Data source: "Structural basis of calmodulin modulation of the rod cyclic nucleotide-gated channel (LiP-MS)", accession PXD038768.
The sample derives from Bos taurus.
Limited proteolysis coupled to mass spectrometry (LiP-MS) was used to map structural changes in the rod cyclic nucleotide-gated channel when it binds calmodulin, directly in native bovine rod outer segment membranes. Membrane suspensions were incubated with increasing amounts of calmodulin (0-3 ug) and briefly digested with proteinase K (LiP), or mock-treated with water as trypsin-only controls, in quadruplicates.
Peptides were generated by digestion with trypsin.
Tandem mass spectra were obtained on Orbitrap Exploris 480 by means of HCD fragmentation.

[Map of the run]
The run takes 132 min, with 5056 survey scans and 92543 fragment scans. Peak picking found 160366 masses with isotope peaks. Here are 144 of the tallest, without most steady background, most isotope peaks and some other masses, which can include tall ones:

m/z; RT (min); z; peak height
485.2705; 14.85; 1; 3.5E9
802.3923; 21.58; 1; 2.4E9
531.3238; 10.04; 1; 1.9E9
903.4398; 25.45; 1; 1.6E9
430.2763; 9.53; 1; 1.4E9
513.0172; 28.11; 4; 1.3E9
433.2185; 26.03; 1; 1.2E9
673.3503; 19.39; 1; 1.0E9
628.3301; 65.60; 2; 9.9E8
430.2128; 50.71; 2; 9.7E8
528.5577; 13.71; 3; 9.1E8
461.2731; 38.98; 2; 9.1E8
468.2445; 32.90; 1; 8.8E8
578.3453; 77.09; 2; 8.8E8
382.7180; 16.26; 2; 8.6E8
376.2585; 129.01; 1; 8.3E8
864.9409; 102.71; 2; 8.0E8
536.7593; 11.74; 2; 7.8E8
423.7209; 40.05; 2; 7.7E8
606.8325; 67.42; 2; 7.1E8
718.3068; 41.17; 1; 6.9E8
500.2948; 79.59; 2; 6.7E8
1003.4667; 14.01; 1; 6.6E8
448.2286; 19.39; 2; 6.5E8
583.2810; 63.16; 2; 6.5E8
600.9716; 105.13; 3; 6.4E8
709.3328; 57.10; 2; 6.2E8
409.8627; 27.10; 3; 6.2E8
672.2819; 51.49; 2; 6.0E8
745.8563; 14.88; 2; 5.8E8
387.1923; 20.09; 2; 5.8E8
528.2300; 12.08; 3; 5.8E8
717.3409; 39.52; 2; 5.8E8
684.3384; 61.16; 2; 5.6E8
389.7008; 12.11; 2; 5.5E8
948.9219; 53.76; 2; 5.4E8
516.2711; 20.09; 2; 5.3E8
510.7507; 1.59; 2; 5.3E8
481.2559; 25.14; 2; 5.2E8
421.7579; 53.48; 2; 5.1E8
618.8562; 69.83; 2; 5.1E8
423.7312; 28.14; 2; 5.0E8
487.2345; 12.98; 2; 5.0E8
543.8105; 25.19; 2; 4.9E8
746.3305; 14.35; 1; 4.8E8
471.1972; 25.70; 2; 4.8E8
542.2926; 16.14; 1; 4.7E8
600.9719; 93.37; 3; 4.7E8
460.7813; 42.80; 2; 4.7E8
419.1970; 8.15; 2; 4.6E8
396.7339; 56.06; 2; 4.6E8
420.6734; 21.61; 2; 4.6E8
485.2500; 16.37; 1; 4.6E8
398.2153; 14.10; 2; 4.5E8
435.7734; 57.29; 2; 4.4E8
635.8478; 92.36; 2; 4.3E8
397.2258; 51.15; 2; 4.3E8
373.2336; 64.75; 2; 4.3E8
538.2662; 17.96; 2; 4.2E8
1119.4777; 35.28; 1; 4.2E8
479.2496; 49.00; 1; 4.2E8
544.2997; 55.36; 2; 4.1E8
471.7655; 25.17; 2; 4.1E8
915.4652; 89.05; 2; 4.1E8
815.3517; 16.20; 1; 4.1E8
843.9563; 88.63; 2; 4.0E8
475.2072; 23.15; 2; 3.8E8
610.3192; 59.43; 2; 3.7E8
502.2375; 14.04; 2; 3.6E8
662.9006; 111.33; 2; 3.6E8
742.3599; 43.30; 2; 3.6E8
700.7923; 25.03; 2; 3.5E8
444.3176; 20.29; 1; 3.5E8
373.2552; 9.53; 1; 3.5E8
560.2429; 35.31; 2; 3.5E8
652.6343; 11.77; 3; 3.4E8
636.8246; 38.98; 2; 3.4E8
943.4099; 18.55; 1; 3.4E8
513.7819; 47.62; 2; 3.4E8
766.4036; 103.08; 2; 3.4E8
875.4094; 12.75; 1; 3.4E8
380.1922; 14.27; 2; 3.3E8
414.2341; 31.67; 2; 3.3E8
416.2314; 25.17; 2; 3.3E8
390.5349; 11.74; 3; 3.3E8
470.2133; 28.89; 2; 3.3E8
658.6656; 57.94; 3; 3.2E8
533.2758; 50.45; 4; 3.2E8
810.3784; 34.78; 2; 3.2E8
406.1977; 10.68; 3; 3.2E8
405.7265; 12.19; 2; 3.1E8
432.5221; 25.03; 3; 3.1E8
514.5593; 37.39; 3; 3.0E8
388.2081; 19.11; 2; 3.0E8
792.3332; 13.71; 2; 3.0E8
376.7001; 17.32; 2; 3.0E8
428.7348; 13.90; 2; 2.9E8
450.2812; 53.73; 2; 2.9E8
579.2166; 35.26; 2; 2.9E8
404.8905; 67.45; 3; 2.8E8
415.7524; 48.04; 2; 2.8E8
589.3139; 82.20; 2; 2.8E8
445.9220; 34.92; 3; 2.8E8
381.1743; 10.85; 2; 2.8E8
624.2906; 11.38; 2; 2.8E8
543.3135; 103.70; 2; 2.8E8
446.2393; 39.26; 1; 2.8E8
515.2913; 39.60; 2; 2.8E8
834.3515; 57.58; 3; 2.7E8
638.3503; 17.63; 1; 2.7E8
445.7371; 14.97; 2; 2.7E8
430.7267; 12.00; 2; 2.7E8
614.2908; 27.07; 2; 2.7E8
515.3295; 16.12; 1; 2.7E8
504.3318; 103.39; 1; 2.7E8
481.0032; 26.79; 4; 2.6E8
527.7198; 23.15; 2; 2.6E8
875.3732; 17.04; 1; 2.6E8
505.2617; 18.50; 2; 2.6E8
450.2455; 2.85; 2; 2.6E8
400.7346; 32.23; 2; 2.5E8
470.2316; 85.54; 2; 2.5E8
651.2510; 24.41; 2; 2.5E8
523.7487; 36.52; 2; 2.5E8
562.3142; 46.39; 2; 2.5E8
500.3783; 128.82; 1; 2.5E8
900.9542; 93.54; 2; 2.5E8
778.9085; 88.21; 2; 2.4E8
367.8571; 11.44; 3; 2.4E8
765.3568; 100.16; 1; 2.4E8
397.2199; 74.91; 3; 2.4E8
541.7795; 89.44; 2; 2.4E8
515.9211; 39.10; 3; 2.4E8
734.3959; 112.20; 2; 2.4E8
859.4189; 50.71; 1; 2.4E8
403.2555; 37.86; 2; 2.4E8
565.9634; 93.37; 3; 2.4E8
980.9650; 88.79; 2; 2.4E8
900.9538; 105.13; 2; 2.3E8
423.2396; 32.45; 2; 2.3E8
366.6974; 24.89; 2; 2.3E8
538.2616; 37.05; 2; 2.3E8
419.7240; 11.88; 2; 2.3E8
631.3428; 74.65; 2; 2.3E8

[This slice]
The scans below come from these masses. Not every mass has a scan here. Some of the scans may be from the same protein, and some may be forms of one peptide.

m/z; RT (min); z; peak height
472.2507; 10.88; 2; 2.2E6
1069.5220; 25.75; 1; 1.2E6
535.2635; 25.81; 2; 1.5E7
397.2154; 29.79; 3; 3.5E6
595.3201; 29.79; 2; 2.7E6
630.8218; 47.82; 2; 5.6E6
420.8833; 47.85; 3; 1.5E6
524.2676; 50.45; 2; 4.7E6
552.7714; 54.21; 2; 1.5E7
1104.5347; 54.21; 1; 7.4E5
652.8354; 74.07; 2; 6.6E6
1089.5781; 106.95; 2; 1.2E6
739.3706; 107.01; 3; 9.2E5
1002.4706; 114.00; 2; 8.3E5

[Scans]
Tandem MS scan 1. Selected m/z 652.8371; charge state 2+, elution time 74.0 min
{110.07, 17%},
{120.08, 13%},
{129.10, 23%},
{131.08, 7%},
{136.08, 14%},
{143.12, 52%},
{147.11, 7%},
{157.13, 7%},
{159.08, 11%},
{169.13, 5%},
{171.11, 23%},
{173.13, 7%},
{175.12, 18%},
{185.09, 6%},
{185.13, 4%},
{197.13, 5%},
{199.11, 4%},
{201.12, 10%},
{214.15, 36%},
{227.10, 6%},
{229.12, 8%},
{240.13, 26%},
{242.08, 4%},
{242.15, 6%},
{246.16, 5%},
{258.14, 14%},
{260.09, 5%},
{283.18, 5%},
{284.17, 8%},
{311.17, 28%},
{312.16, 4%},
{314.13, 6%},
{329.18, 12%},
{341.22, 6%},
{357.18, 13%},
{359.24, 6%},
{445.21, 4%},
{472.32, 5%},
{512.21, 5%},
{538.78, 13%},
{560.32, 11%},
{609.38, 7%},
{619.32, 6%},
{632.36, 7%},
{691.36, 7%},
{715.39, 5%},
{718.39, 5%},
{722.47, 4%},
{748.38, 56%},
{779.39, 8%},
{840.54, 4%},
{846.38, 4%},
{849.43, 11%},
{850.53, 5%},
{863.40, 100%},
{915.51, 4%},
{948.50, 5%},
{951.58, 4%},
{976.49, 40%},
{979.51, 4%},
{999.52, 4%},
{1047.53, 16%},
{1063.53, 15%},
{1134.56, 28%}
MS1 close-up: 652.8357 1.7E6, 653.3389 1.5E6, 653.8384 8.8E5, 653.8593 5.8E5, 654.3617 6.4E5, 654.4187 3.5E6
First choice: GISAIDGMNSIAR
Match confidence: 99%
From: V-type proton ATPase subunit B, brain isoform (ATP6V1B2, P31408)
Fragment assignments: y1 = 175.12 | y2 = 246.16 | y3 = 359.24 | y5 = 560.32 | y6 = 691.36 | y7 = 748.38 | y8 = 863.40 | y9 = 976.49 | y10 = 1047.53 | y11 = 1134.56 | b2 = 171.11 | b3 = 258.14 | b4 = 329.18 | y8-NH3 = 846.38 | b3-H2O = 240.13 | b4-H2O = 311.17 | a2 = 143.12 | internal SA-CO = 131.08 | internal AI-CO = 157.13 | internal SA = 159.08 | internal IS-CO = 173.13 | internal AI = 185.13 | internal IS = 201.12 | internal ID = 229.12 | internal AIDG = 357.18

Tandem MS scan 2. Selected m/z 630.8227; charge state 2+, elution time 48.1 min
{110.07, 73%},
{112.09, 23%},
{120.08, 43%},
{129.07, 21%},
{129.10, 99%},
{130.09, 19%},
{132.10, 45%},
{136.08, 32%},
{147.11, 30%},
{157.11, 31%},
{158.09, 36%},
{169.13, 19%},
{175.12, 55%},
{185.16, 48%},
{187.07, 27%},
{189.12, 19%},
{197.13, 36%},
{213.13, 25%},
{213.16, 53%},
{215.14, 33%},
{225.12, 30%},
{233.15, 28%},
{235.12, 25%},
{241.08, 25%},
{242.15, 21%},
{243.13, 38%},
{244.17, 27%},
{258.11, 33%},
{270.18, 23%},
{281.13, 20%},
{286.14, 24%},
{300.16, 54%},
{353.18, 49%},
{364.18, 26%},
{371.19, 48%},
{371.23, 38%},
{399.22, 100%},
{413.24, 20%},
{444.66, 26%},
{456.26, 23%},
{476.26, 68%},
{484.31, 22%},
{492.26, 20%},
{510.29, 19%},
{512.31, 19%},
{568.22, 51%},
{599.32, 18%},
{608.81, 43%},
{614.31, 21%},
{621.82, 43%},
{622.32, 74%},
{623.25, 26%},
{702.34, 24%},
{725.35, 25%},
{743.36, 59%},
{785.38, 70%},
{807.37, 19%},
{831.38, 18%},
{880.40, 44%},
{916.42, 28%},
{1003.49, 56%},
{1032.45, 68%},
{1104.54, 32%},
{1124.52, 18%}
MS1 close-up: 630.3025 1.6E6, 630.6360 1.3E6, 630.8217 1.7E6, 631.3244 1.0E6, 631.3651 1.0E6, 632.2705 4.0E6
First choice: RTPVSEDMLGR
Match confidence: 99%
From: V-type proton ATPase subunit B, brain isoform (ATP6V1B2, P31408) (or a close relative)
Fragment assignments: y1 = 175.12 | y4 = 476.26 | y7 = 807.37 | y9 = 1003.49 | y10 = 1104.54 | b7 = 785.38 | b8 = 916.42 | y1-H2O = 157.11 | y1-NH3 = 158.09 | precursor-H2O++ = 621.82 | R-NH3 immonium = 112.09

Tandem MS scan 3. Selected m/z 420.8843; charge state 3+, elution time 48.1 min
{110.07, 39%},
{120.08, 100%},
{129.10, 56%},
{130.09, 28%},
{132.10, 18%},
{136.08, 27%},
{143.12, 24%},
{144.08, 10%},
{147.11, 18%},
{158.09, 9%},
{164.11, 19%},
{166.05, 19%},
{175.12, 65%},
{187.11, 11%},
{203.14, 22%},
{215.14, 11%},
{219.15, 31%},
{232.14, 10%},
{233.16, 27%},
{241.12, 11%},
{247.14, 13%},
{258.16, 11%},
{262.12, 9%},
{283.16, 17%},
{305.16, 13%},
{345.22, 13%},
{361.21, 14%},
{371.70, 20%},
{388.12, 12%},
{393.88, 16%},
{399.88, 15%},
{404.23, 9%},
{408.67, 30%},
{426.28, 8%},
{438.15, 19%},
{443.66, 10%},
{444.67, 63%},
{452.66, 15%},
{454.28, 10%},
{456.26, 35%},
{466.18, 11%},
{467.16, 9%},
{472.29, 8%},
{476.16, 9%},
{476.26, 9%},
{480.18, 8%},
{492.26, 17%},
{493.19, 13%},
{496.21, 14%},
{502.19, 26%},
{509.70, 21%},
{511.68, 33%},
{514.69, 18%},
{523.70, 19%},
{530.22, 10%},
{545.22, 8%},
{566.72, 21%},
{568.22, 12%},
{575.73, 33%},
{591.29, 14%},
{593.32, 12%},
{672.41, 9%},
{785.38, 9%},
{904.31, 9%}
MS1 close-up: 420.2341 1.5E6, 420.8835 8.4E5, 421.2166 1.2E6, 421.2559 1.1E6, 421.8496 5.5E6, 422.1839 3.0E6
The same neutral mass as scan 2, at another charge and at about the same time. The peaks in common include scan 2's b7, y1 and y4.
First choice: RTPVSEDMLGR
Match confidence: 90%
From: V-type proton ATPase subunit B, brain isoform (ATP6V1B2, P31408) (or a close relative)
Fragment assignments: y1 = 175.12 | y2 = 232.14 | y3 = 345.22 | y4 = 476.26 | y5 = 591.29 | b2 = 258.16 | b4 = 454.28 | b7 = 785.38 | y1-NH3 = 158.09 | a4 = 426.28

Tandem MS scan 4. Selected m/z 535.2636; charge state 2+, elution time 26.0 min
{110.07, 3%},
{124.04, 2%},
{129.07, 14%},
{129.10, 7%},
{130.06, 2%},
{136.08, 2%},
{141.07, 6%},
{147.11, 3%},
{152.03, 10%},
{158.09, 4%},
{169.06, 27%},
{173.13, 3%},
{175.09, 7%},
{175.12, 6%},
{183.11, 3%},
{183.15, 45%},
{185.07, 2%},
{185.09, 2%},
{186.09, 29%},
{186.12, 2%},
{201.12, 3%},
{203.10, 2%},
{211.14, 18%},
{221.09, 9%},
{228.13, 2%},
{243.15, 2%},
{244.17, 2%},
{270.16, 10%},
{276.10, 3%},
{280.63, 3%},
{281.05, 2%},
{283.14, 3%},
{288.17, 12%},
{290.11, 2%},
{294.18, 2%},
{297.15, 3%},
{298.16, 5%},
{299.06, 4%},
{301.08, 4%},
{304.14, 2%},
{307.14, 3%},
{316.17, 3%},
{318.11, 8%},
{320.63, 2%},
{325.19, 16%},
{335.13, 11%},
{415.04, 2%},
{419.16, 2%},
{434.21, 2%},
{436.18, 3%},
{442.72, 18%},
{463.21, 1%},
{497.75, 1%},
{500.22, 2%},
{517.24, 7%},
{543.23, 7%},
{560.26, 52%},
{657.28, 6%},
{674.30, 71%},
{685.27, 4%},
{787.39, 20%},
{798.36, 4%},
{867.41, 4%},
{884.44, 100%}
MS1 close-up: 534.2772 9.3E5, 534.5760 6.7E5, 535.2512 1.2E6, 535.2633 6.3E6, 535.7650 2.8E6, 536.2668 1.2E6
First choice: GQPINPQC(+57.02)R
Match confidence: 99%
From: V-type proton ATPase subunit B, brain isoform (ATP6V1B2, P31408)
Fragment assignments: y1 = 175.12 | y3 = 463.21 | y4 = 560.26 | y4++ = 280.63 | y5 = 674.30 | y6 = 787.39 | y7 = 884.44 | y7++ = 442.72 | b2 = 186.09 | b3 = 283.14 | y4-NH3 = 543.23 | y5-NH3 = 657.28 | y7-NH3 = 867.41 | y7-NH3++ = 434.21 | b2-NH3 = 169.06 | a2 = 158.09 | internal PI-CO = 183.15 | internal PI = 211.14 | internal IN = 228.13 | internal PIN = 325.19

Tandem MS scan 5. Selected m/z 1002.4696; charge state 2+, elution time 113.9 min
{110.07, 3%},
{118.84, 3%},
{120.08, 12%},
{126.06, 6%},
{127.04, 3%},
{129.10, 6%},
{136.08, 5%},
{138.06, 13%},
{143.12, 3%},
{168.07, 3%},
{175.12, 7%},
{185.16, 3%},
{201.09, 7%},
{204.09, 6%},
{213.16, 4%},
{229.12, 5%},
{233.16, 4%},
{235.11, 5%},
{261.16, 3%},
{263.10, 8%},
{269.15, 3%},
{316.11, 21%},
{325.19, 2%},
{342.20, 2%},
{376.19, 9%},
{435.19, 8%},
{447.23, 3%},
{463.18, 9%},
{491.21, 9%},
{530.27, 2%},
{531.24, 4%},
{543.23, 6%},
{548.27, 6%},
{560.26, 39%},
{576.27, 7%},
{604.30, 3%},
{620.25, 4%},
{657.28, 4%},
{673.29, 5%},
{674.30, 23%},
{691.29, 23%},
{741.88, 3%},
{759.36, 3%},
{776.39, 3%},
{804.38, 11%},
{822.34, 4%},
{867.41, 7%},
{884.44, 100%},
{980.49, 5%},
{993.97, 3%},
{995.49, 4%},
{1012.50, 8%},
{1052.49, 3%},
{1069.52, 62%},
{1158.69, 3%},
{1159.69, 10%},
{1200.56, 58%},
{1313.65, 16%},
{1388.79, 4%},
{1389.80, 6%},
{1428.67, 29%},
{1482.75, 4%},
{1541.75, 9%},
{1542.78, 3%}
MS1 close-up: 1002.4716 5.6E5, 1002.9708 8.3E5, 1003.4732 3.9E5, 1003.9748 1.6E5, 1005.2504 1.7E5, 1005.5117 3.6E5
Against scan 4, the neutral mass is about 934.41 Da heavier. Shared peaks include that scan's y1, y4, y5 and y7.
First choice: AEDFLDIMGQPINPQC(+57.02)R
Match confidence: 99%
From: V-type proton ATPase subunit B, brain isoform (ATP6V1B2, P31408)
Fragment assignments: y1 = 175.12 | y4 = 560.26 | y5 = 674.30 | y7 = 884.44 | y8 = 1012.50 | y9 = 1069.52 | y10 = 1200.56 | y11 = 1313.65 | y12 = 1428.67 | b2 = 201.09 | b3 = 316.11 | b4 = 463.18 | b5 = 576.27 | b6 = 691.29 | b7 = 804.38 | y4-NH3 = 543.23 | y5-NH3 = 657.28 | y7-NH3 = 867.41 | y9-NH3 = 1052.49 | b6-H2O = 673.29 | a4 = 435.19 | a5 = 548.27 | a7 = 776.39 | internal LD = 229.12 | internal FL-CO = 233.16 | internal DF-CO = 235.11 | internal FL = 261.16 | internal DF = 263.10 | internal PIN = 325.19 | internal LDI = 342.20 | internal DFL = 376.19 | internal DFLD = 491.21 | F immonium = 120.08

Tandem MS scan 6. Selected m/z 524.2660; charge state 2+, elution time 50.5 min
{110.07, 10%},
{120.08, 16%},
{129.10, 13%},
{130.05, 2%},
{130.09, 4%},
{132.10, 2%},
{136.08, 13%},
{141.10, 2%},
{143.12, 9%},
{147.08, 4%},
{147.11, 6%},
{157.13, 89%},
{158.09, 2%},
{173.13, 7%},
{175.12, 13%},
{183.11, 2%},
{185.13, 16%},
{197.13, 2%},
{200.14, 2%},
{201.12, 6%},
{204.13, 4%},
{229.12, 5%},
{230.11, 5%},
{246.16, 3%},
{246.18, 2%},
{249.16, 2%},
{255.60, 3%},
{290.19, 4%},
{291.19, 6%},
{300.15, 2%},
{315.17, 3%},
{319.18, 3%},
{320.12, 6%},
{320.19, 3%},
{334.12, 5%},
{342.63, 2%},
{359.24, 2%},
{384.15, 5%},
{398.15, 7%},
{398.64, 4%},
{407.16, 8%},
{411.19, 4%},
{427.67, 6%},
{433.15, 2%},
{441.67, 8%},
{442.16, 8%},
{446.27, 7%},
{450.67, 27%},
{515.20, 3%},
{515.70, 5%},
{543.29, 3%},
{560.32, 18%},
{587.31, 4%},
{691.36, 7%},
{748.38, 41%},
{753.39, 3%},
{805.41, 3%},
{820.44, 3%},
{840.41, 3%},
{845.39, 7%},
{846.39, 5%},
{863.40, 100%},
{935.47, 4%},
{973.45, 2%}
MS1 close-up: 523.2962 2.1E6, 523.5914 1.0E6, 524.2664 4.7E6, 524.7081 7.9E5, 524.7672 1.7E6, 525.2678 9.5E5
Against scan 1, the neutral mass is about 257.14 Da lighter. Recurring here: that scan's y1, y2, y3, y5, y6, y7 and y8.
First choice: AIDGMNSIAR
Match confidence: 99%
From: V-type proton ATPase subunit B, brain isoform (ATP6V1B2, P31408)
Fragment assignments: y1 = 175.12 | y2 = 246.16 | y3 = 359.24 | y4 = 446.27 | y5 = 560.32 | y6 = 691.36 | y7 = 748.38 | y8 = 863.40 | b2 = 185.13 | b3 = 300.15 | y1-NH3 = 158.09 | y5-NH3 = 543.29 | y8-H2O = 845.39 | a2 = 157.13 | internal SI-CO = 173.13 | internal SI-H2O = 183.11 | internal SI = 201.12 | internal ID = 229.12 | internal NSI = 315.17

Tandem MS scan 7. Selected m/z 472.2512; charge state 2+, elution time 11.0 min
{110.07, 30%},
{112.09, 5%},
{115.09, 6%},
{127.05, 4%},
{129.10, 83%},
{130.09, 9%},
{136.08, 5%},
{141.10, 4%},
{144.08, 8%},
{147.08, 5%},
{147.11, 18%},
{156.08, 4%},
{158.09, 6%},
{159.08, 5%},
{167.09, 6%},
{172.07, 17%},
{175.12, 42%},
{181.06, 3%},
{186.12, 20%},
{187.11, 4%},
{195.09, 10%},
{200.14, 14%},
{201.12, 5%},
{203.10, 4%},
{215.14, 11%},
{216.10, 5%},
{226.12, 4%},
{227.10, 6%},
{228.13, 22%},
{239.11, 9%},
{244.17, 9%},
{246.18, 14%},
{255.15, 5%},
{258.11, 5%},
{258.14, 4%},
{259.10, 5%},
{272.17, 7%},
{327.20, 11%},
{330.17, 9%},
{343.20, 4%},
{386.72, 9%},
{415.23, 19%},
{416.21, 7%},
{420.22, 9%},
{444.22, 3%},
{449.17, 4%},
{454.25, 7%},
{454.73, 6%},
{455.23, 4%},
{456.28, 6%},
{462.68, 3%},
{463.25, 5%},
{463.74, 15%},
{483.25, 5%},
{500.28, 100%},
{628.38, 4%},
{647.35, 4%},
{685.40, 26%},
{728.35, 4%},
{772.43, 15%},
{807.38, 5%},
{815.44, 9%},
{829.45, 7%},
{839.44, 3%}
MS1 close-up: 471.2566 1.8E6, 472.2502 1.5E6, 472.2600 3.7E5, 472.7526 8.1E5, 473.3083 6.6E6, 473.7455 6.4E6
First choice: NGSGKPIDR
Match confidence: 99%
From: V-type proton ATPase subunit B, brain isoform (ATP6V1B2, P31408)
Fragment assignments: y1 = 175.12 | y4 = 500.28 | y5 = 628.38 | y6 = 685.40 | y6++ = 343.20 | y7 = 772.43 | y7++ = 386.72 | y8 = 829.45 | y8++ = 415.23 | b2 = 172.07 | b3 = 259.10 | b5 = 444.22 | y1-NH3 = 158.09 | y4-NH3 = 483.25 | a2 = 144.08 | precursor-H2O++ = 463.25 | precursor-NH3++ = 463.74 | internal GK = 186.12 | R-NH3 immonium = 112.09

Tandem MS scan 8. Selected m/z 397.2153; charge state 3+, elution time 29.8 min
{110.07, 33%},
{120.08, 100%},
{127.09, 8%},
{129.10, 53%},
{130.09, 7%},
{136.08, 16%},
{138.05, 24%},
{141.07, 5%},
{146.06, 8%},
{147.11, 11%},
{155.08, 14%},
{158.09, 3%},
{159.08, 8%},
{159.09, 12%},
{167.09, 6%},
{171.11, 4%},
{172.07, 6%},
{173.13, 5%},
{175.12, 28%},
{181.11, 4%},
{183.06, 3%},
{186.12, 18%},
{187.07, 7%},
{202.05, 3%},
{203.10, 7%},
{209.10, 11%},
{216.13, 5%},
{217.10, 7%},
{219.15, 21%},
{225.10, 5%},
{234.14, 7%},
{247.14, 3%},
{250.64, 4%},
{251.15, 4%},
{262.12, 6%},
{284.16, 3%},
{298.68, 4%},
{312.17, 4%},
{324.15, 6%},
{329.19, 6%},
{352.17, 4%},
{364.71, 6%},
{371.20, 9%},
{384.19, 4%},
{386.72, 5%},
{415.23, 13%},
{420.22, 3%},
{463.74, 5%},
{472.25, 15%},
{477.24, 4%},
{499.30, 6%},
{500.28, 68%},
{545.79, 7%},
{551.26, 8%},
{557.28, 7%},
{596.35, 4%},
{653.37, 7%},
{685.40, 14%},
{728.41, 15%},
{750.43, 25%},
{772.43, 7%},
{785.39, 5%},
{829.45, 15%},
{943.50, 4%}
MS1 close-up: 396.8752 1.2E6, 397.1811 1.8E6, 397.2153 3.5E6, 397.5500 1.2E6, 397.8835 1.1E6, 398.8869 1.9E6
Compared with scan 7, this peptide measures about 246.14 Da heavier. The peaks in common include that scan's y1, y4, y6, y7, y7++, y8 and y8++.
First choice: VFNGSGKPIDR
Match confidence: 99%
From: V-type proton ATPase subunit B, brain isoform (ATP6V1B2, P31408)
Fragment assignments: y1 = 175.12 | y4 = 500.28 | y4++ = 250.64 | y6 = 685.40 | y7 = 772.43 | y7++ = 386.72 | y8 = 829.45 | y8++ = 415.23 | y9 = 943.50 | y9++ = 472.25 | y10++ = 545.79 | b2 = 247.14 | y1-NH3 = 158.09 | y9-NH3++ = 463.74 | a2 = 219.15 | internal NG = 172.07 | internal GK = 186.12 | internal FN = 262.12 | F immonium = 120.08

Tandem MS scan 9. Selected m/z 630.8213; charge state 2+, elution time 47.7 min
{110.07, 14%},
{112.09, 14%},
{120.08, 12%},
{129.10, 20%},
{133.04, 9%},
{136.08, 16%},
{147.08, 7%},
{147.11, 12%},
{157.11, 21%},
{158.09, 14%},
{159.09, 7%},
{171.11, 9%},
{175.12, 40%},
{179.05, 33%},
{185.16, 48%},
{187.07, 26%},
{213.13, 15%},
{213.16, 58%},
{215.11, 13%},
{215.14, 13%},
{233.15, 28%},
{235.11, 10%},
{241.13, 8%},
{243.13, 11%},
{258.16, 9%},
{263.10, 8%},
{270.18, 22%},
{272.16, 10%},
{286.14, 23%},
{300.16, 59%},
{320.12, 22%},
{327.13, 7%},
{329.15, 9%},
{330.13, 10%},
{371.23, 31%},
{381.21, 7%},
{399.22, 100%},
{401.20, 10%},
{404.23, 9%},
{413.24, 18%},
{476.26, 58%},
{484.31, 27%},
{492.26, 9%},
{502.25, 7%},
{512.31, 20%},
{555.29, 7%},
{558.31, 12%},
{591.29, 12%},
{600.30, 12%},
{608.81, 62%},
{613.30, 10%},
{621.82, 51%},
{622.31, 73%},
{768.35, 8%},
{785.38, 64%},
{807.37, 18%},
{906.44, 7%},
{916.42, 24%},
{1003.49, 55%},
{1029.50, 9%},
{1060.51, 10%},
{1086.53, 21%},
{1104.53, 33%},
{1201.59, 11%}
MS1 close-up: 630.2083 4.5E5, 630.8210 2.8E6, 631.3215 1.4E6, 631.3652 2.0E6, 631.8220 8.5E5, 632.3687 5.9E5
The same precursor as scan 2 and at about the same time. Shared peaks include scan 2's b7, b8, y1, y4, y7, y9 and y10.
First choice: RTPVSEDMLGR
Match confidence: 99%
From: V-type proton ATPase subunit B, brain isoform (ATP6V1B2, P31408) (or a close relative)
Fragment assignments: y1 = 175.12 | y4 = 476.26 | y5 = 591.29 | y7 = 807.37 | y8 = 906.44 | y9 = 1003.49 | y9++ = 502.25 | y10 = 1104.53 | b2 = 258.16 | b7 = 785.38 | b8 = 916.42 | b9 = 1029.50 | b10 = 1086.53 | y1-H2O = 157.11 | y1-NH3 = 158.09 | y2-NH3 = 215.11 | b2-NH3 = 241.13 | b7-NH3 = 768.35 | precursor-H2O++ = 621.82 | precursor-NH3++ = 622.31 | R-NH3 immonium = 112.09

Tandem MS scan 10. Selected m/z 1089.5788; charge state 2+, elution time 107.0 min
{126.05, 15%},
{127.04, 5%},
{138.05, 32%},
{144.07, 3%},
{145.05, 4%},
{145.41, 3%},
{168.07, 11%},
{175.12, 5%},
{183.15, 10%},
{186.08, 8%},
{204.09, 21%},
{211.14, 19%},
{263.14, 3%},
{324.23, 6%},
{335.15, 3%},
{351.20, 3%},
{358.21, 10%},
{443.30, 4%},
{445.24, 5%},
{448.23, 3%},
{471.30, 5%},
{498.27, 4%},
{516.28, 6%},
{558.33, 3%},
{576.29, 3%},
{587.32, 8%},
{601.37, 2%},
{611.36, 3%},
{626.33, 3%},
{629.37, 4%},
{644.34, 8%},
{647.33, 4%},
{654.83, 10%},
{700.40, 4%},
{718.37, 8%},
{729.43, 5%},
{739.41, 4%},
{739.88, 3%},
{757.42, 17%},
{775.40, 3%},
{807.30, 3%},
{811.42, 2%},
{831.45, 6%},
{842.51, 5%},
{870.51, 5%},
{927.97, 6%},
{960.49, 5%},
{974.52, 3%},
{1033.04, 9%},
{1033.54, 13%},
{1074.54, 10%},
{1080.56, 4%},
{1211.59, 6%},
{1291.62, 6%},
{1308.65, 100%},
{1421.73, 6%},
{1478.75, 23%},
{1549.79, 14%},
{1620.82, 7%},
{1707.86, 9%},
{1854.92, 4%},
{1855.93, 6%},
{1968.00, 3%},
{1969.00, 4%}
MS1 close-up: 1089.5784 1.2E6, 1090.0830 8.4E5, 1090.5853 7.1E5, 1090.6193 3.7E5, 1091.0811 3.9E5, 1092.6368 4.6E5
First choice: IPIFSAAGLPHNEIAAQIC(+57.02)R
Match confidence: 99%
From: V-type proton ATPase subunit B, brain isoform (ATP6V1B2, P31408) (or a close relative)
Fragment assignments: y1 = 175.12 | y2 = 335.15 | y3 = 448.23 | y4 = 576.29 | y5 = 647.33 | y6 = 718.37 | y7 = 831.45 | y8 = 960.49 | y9 = 1074.54 | y10 = 1211.59 | y11 = 1308.65 | y11++ = 654.83 | y12 = 1421.73 | y13 = 1478.75 | y13++ = 739.88 | y14 = 1549.79 | y14++ = 775.40 | y15 = 1620.82 | y16 = 1707.86 | y17 = 1854.92 | y17++ = 927.97 | y18 = 1968.00 | y19++ = 1033.04 | b2 = 211.14 | b3 = 324.23 | b4 = 471.30 | b5 = 558.33 | b6 = 629.37 | b7 = 700.40 | b8 = 757.42 | b9 = 870.51 | y11-NH3 = 1291.62 | b6-H2O = 611.36 | b8-H2O = 739.41 | a2 = 183.15 | a4 = 443.30 | a6 = 601.37 | a8 = 729.43 | a9 = 842.51 | precursor-H2O++ = 1080.56 | internal PIF = 358.21 | internal PIFS = 445.24 | internal PIFSA = 516.28 | internal PIFSAA = 587.32 | y19++ isotope = 1033.54 | y17 isotope = 1855.93 | y18 isotope = 1969.00

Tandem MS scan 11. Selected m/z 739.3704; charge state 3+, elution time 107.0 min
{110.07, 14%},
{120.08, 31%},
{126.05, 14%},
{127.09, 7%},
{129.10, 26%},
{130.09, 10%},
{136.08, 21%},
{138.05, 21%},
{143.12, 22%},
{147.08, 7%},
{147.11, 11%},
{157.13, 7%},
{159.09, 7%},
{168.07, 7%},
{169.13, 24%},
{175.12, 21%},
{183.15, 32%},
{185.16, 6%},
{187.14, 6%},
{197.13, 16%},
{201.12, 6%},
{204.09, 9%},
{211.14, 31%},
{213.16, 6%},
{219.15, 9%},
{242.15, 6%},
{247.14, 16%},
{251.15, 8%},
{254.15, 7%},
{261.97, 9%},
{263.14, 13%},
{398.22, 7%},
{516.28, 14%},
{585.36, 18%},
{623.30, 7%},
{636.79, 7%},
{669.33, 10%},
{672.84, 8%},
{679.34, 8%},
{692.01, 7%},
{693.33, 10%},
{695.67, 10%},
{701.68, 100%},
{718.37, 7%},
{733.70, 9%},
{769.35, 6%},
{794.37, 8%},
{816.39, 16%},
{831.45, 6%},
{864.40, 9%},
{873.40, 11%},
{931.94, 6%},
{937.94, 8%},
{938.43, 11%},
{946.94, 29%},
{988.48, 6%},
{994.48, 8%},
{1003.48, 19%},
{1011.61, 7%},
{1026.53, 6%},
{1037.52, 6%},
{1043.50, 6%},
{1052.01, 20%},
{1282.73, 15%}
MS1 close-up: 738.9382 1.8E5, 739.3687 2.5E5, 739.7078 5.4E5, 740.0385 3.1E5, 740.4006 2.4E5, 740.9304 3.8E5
First choice: IPIFSAAGLPHNEIAAQIC(+57.02)R and a calcium ion in place of two protons (+37.947 Da), position not fixed by the fragments
Match confidence: 40%
From: V-type proton ATPase subunit B, brain isoform (ATP6V1B2, P31408) (or a close relative), if the peptide is right
Fragment assignments: y1 = 175.12 | y6 = 718.37 | y7 = 831.45 | y14++ = 794.37 | y16++ = 873.40 | y17++ = 946.94 | y18++ = 1003.48 | y18+++ = 669.33 | y19++ = 1052.01 | y19+++ = 701.68 | b2 = 211.14 | b13++ = 693.33 | y16-H2O++ = 864.40 | y17-H2O++ = 937.94 | y17-NH3++ = 938.43 | y18-H2O++ = 994.48 | y19-NH3++ = 1043.50 | a2 = 183.15 | precursor-NH3+++ = 733.70 | internal AGL = 242.15 | internal PIFSA = 516.28 | H immonium = 110.07 | F immonium = 120.08

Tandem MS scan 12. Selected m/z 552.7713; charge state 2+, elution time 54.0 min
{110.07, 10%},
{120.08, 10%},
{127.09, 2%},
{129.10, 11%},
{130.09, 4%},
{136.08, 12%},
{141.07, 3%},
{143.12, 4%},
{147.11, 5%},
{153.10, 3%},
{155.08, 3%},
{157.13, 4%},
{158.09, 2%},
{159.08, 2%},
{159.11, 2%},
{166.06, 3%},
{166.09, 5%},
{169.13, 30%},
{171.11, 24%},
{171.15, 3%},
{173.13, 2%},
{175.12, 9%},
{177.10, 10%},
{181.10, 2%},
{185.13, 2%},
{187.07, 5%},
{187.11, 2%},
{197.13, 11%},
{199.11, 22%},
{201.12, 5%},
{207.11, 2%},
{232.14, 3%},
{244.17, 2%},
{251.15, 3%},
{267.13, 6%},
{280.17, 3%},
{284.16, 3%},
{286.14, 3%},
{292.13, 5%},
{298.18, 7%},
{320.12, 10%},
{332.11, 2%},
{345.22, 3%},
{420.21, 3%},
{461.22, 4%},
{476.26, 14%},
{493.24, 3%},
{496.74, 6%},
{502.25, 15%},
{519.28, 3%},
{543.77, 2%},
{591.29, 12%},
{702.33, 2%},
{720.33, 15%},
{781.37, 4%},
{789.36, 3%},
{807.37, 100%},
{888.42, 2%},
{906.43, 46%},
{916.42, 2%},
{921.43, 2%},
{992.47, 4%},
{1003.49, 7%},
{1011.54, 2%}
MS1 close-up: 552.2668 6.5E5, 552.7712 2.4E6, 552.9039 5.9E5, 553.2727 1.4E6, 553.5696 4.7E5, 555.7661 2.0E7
Relative to scan 9, this peptide measures about 156.10 Da lighter. Shared peaks include scan 9's y1, y4, y5, y7, y8, y9 and y9++.
First choice: TPVSEDMLGR
Match confidence: 99%
From: V-type proton ATPase subunit B, brain isoform (ATP6V1B2, P31408) (or a close relative)
Fragment assignments: y1 = 175.12 | y2 = 232.14 | y3 = 345.22 | y4 = 476.26 | y5 = 591.29 | y6 = 720.33 | y7 = 807.37 | y8 = 906.43 | y9 = 1003.49 | y9++ = 502.25 | b2 = 199.11 | b3 = 298.18 | y1-NH3 = 158.09 | y6-H2O = 702.33 | y7-H2O = 789.36 | y8-H2O = 888.42 | y9-H2O++ = 493.24 | b2-H2O = 181.10 | b3-H2O = 280.17 | a2 = 171.11 | precursor-H2O++ = 543.77 | internal VS-CO = 159.11 | internal PV-CO = 169.13 | internal VS = 187.11 | internal PV = 197.13 | internal PVS = 284.16 | internal SED = 332.11

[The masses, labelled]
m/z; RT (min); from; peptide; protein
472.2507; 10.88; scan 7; NGSGKPIDR; ATP6V1B2
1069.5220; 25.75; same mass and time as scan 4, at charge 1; GQPINPQC(+57.02)R; ATP6V1B2
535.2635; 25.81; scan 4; GQPINPQC(+57.02)R; ATP6V1B2
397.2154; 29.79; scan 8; VFNGSGKPIDR; ATP6V1B2
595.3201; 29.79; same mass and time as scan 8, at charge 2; VFNGSGKPIDR; ATP6V1B2
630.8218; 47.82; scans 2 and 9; RTPVSEDMLGR; ATP6V1B2 (or a close relative)
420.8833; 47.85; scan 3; RTPVSEDMLGR; ATP6V1B2 (or a close relative)
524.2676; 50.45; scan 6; AIDGMNSIAR; ATP6V1B2
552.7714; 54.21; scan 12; TPVSEDMLGR; ATP6V1B2 (or a close relative)
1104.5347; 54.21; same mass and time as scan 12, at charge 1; TPVSEDMLGR; ATP6V1B2 (or a close relative)
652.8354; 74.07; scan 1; GISAIDGMNSIAR; ATP6V1B2
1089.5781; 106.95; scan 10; IPIFSAAGLPHNEIAAQIC(+57.02)R; ATP6V1B2 (or a close relative)
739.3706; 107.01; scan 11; IPIFSAAGLPHNEIAAQIC(+57.02)R with a calcium ion in place of two protons (+37.947 Da) (unlocalised) (only a guess); ATP6V1B2 (or a close relative), if the peptide is right
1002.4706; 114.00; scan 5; AEDFLDIMGQPINPQC(+57.02)R; ATP6V1B2

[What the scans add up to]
- Scans 1, 2, 3, 4, 5, 6, 7, 8, 9, 10 and 12: 9 peptides of V-type proton ATPase subunit B, brain isoform (ATP6V1B2, P31408). These scans cover residues 120-141, 147-163, 173-185 and 189-208 of its 511 residues. 3 of the peptides could also come from a close relative. Scan 11 may belong here too.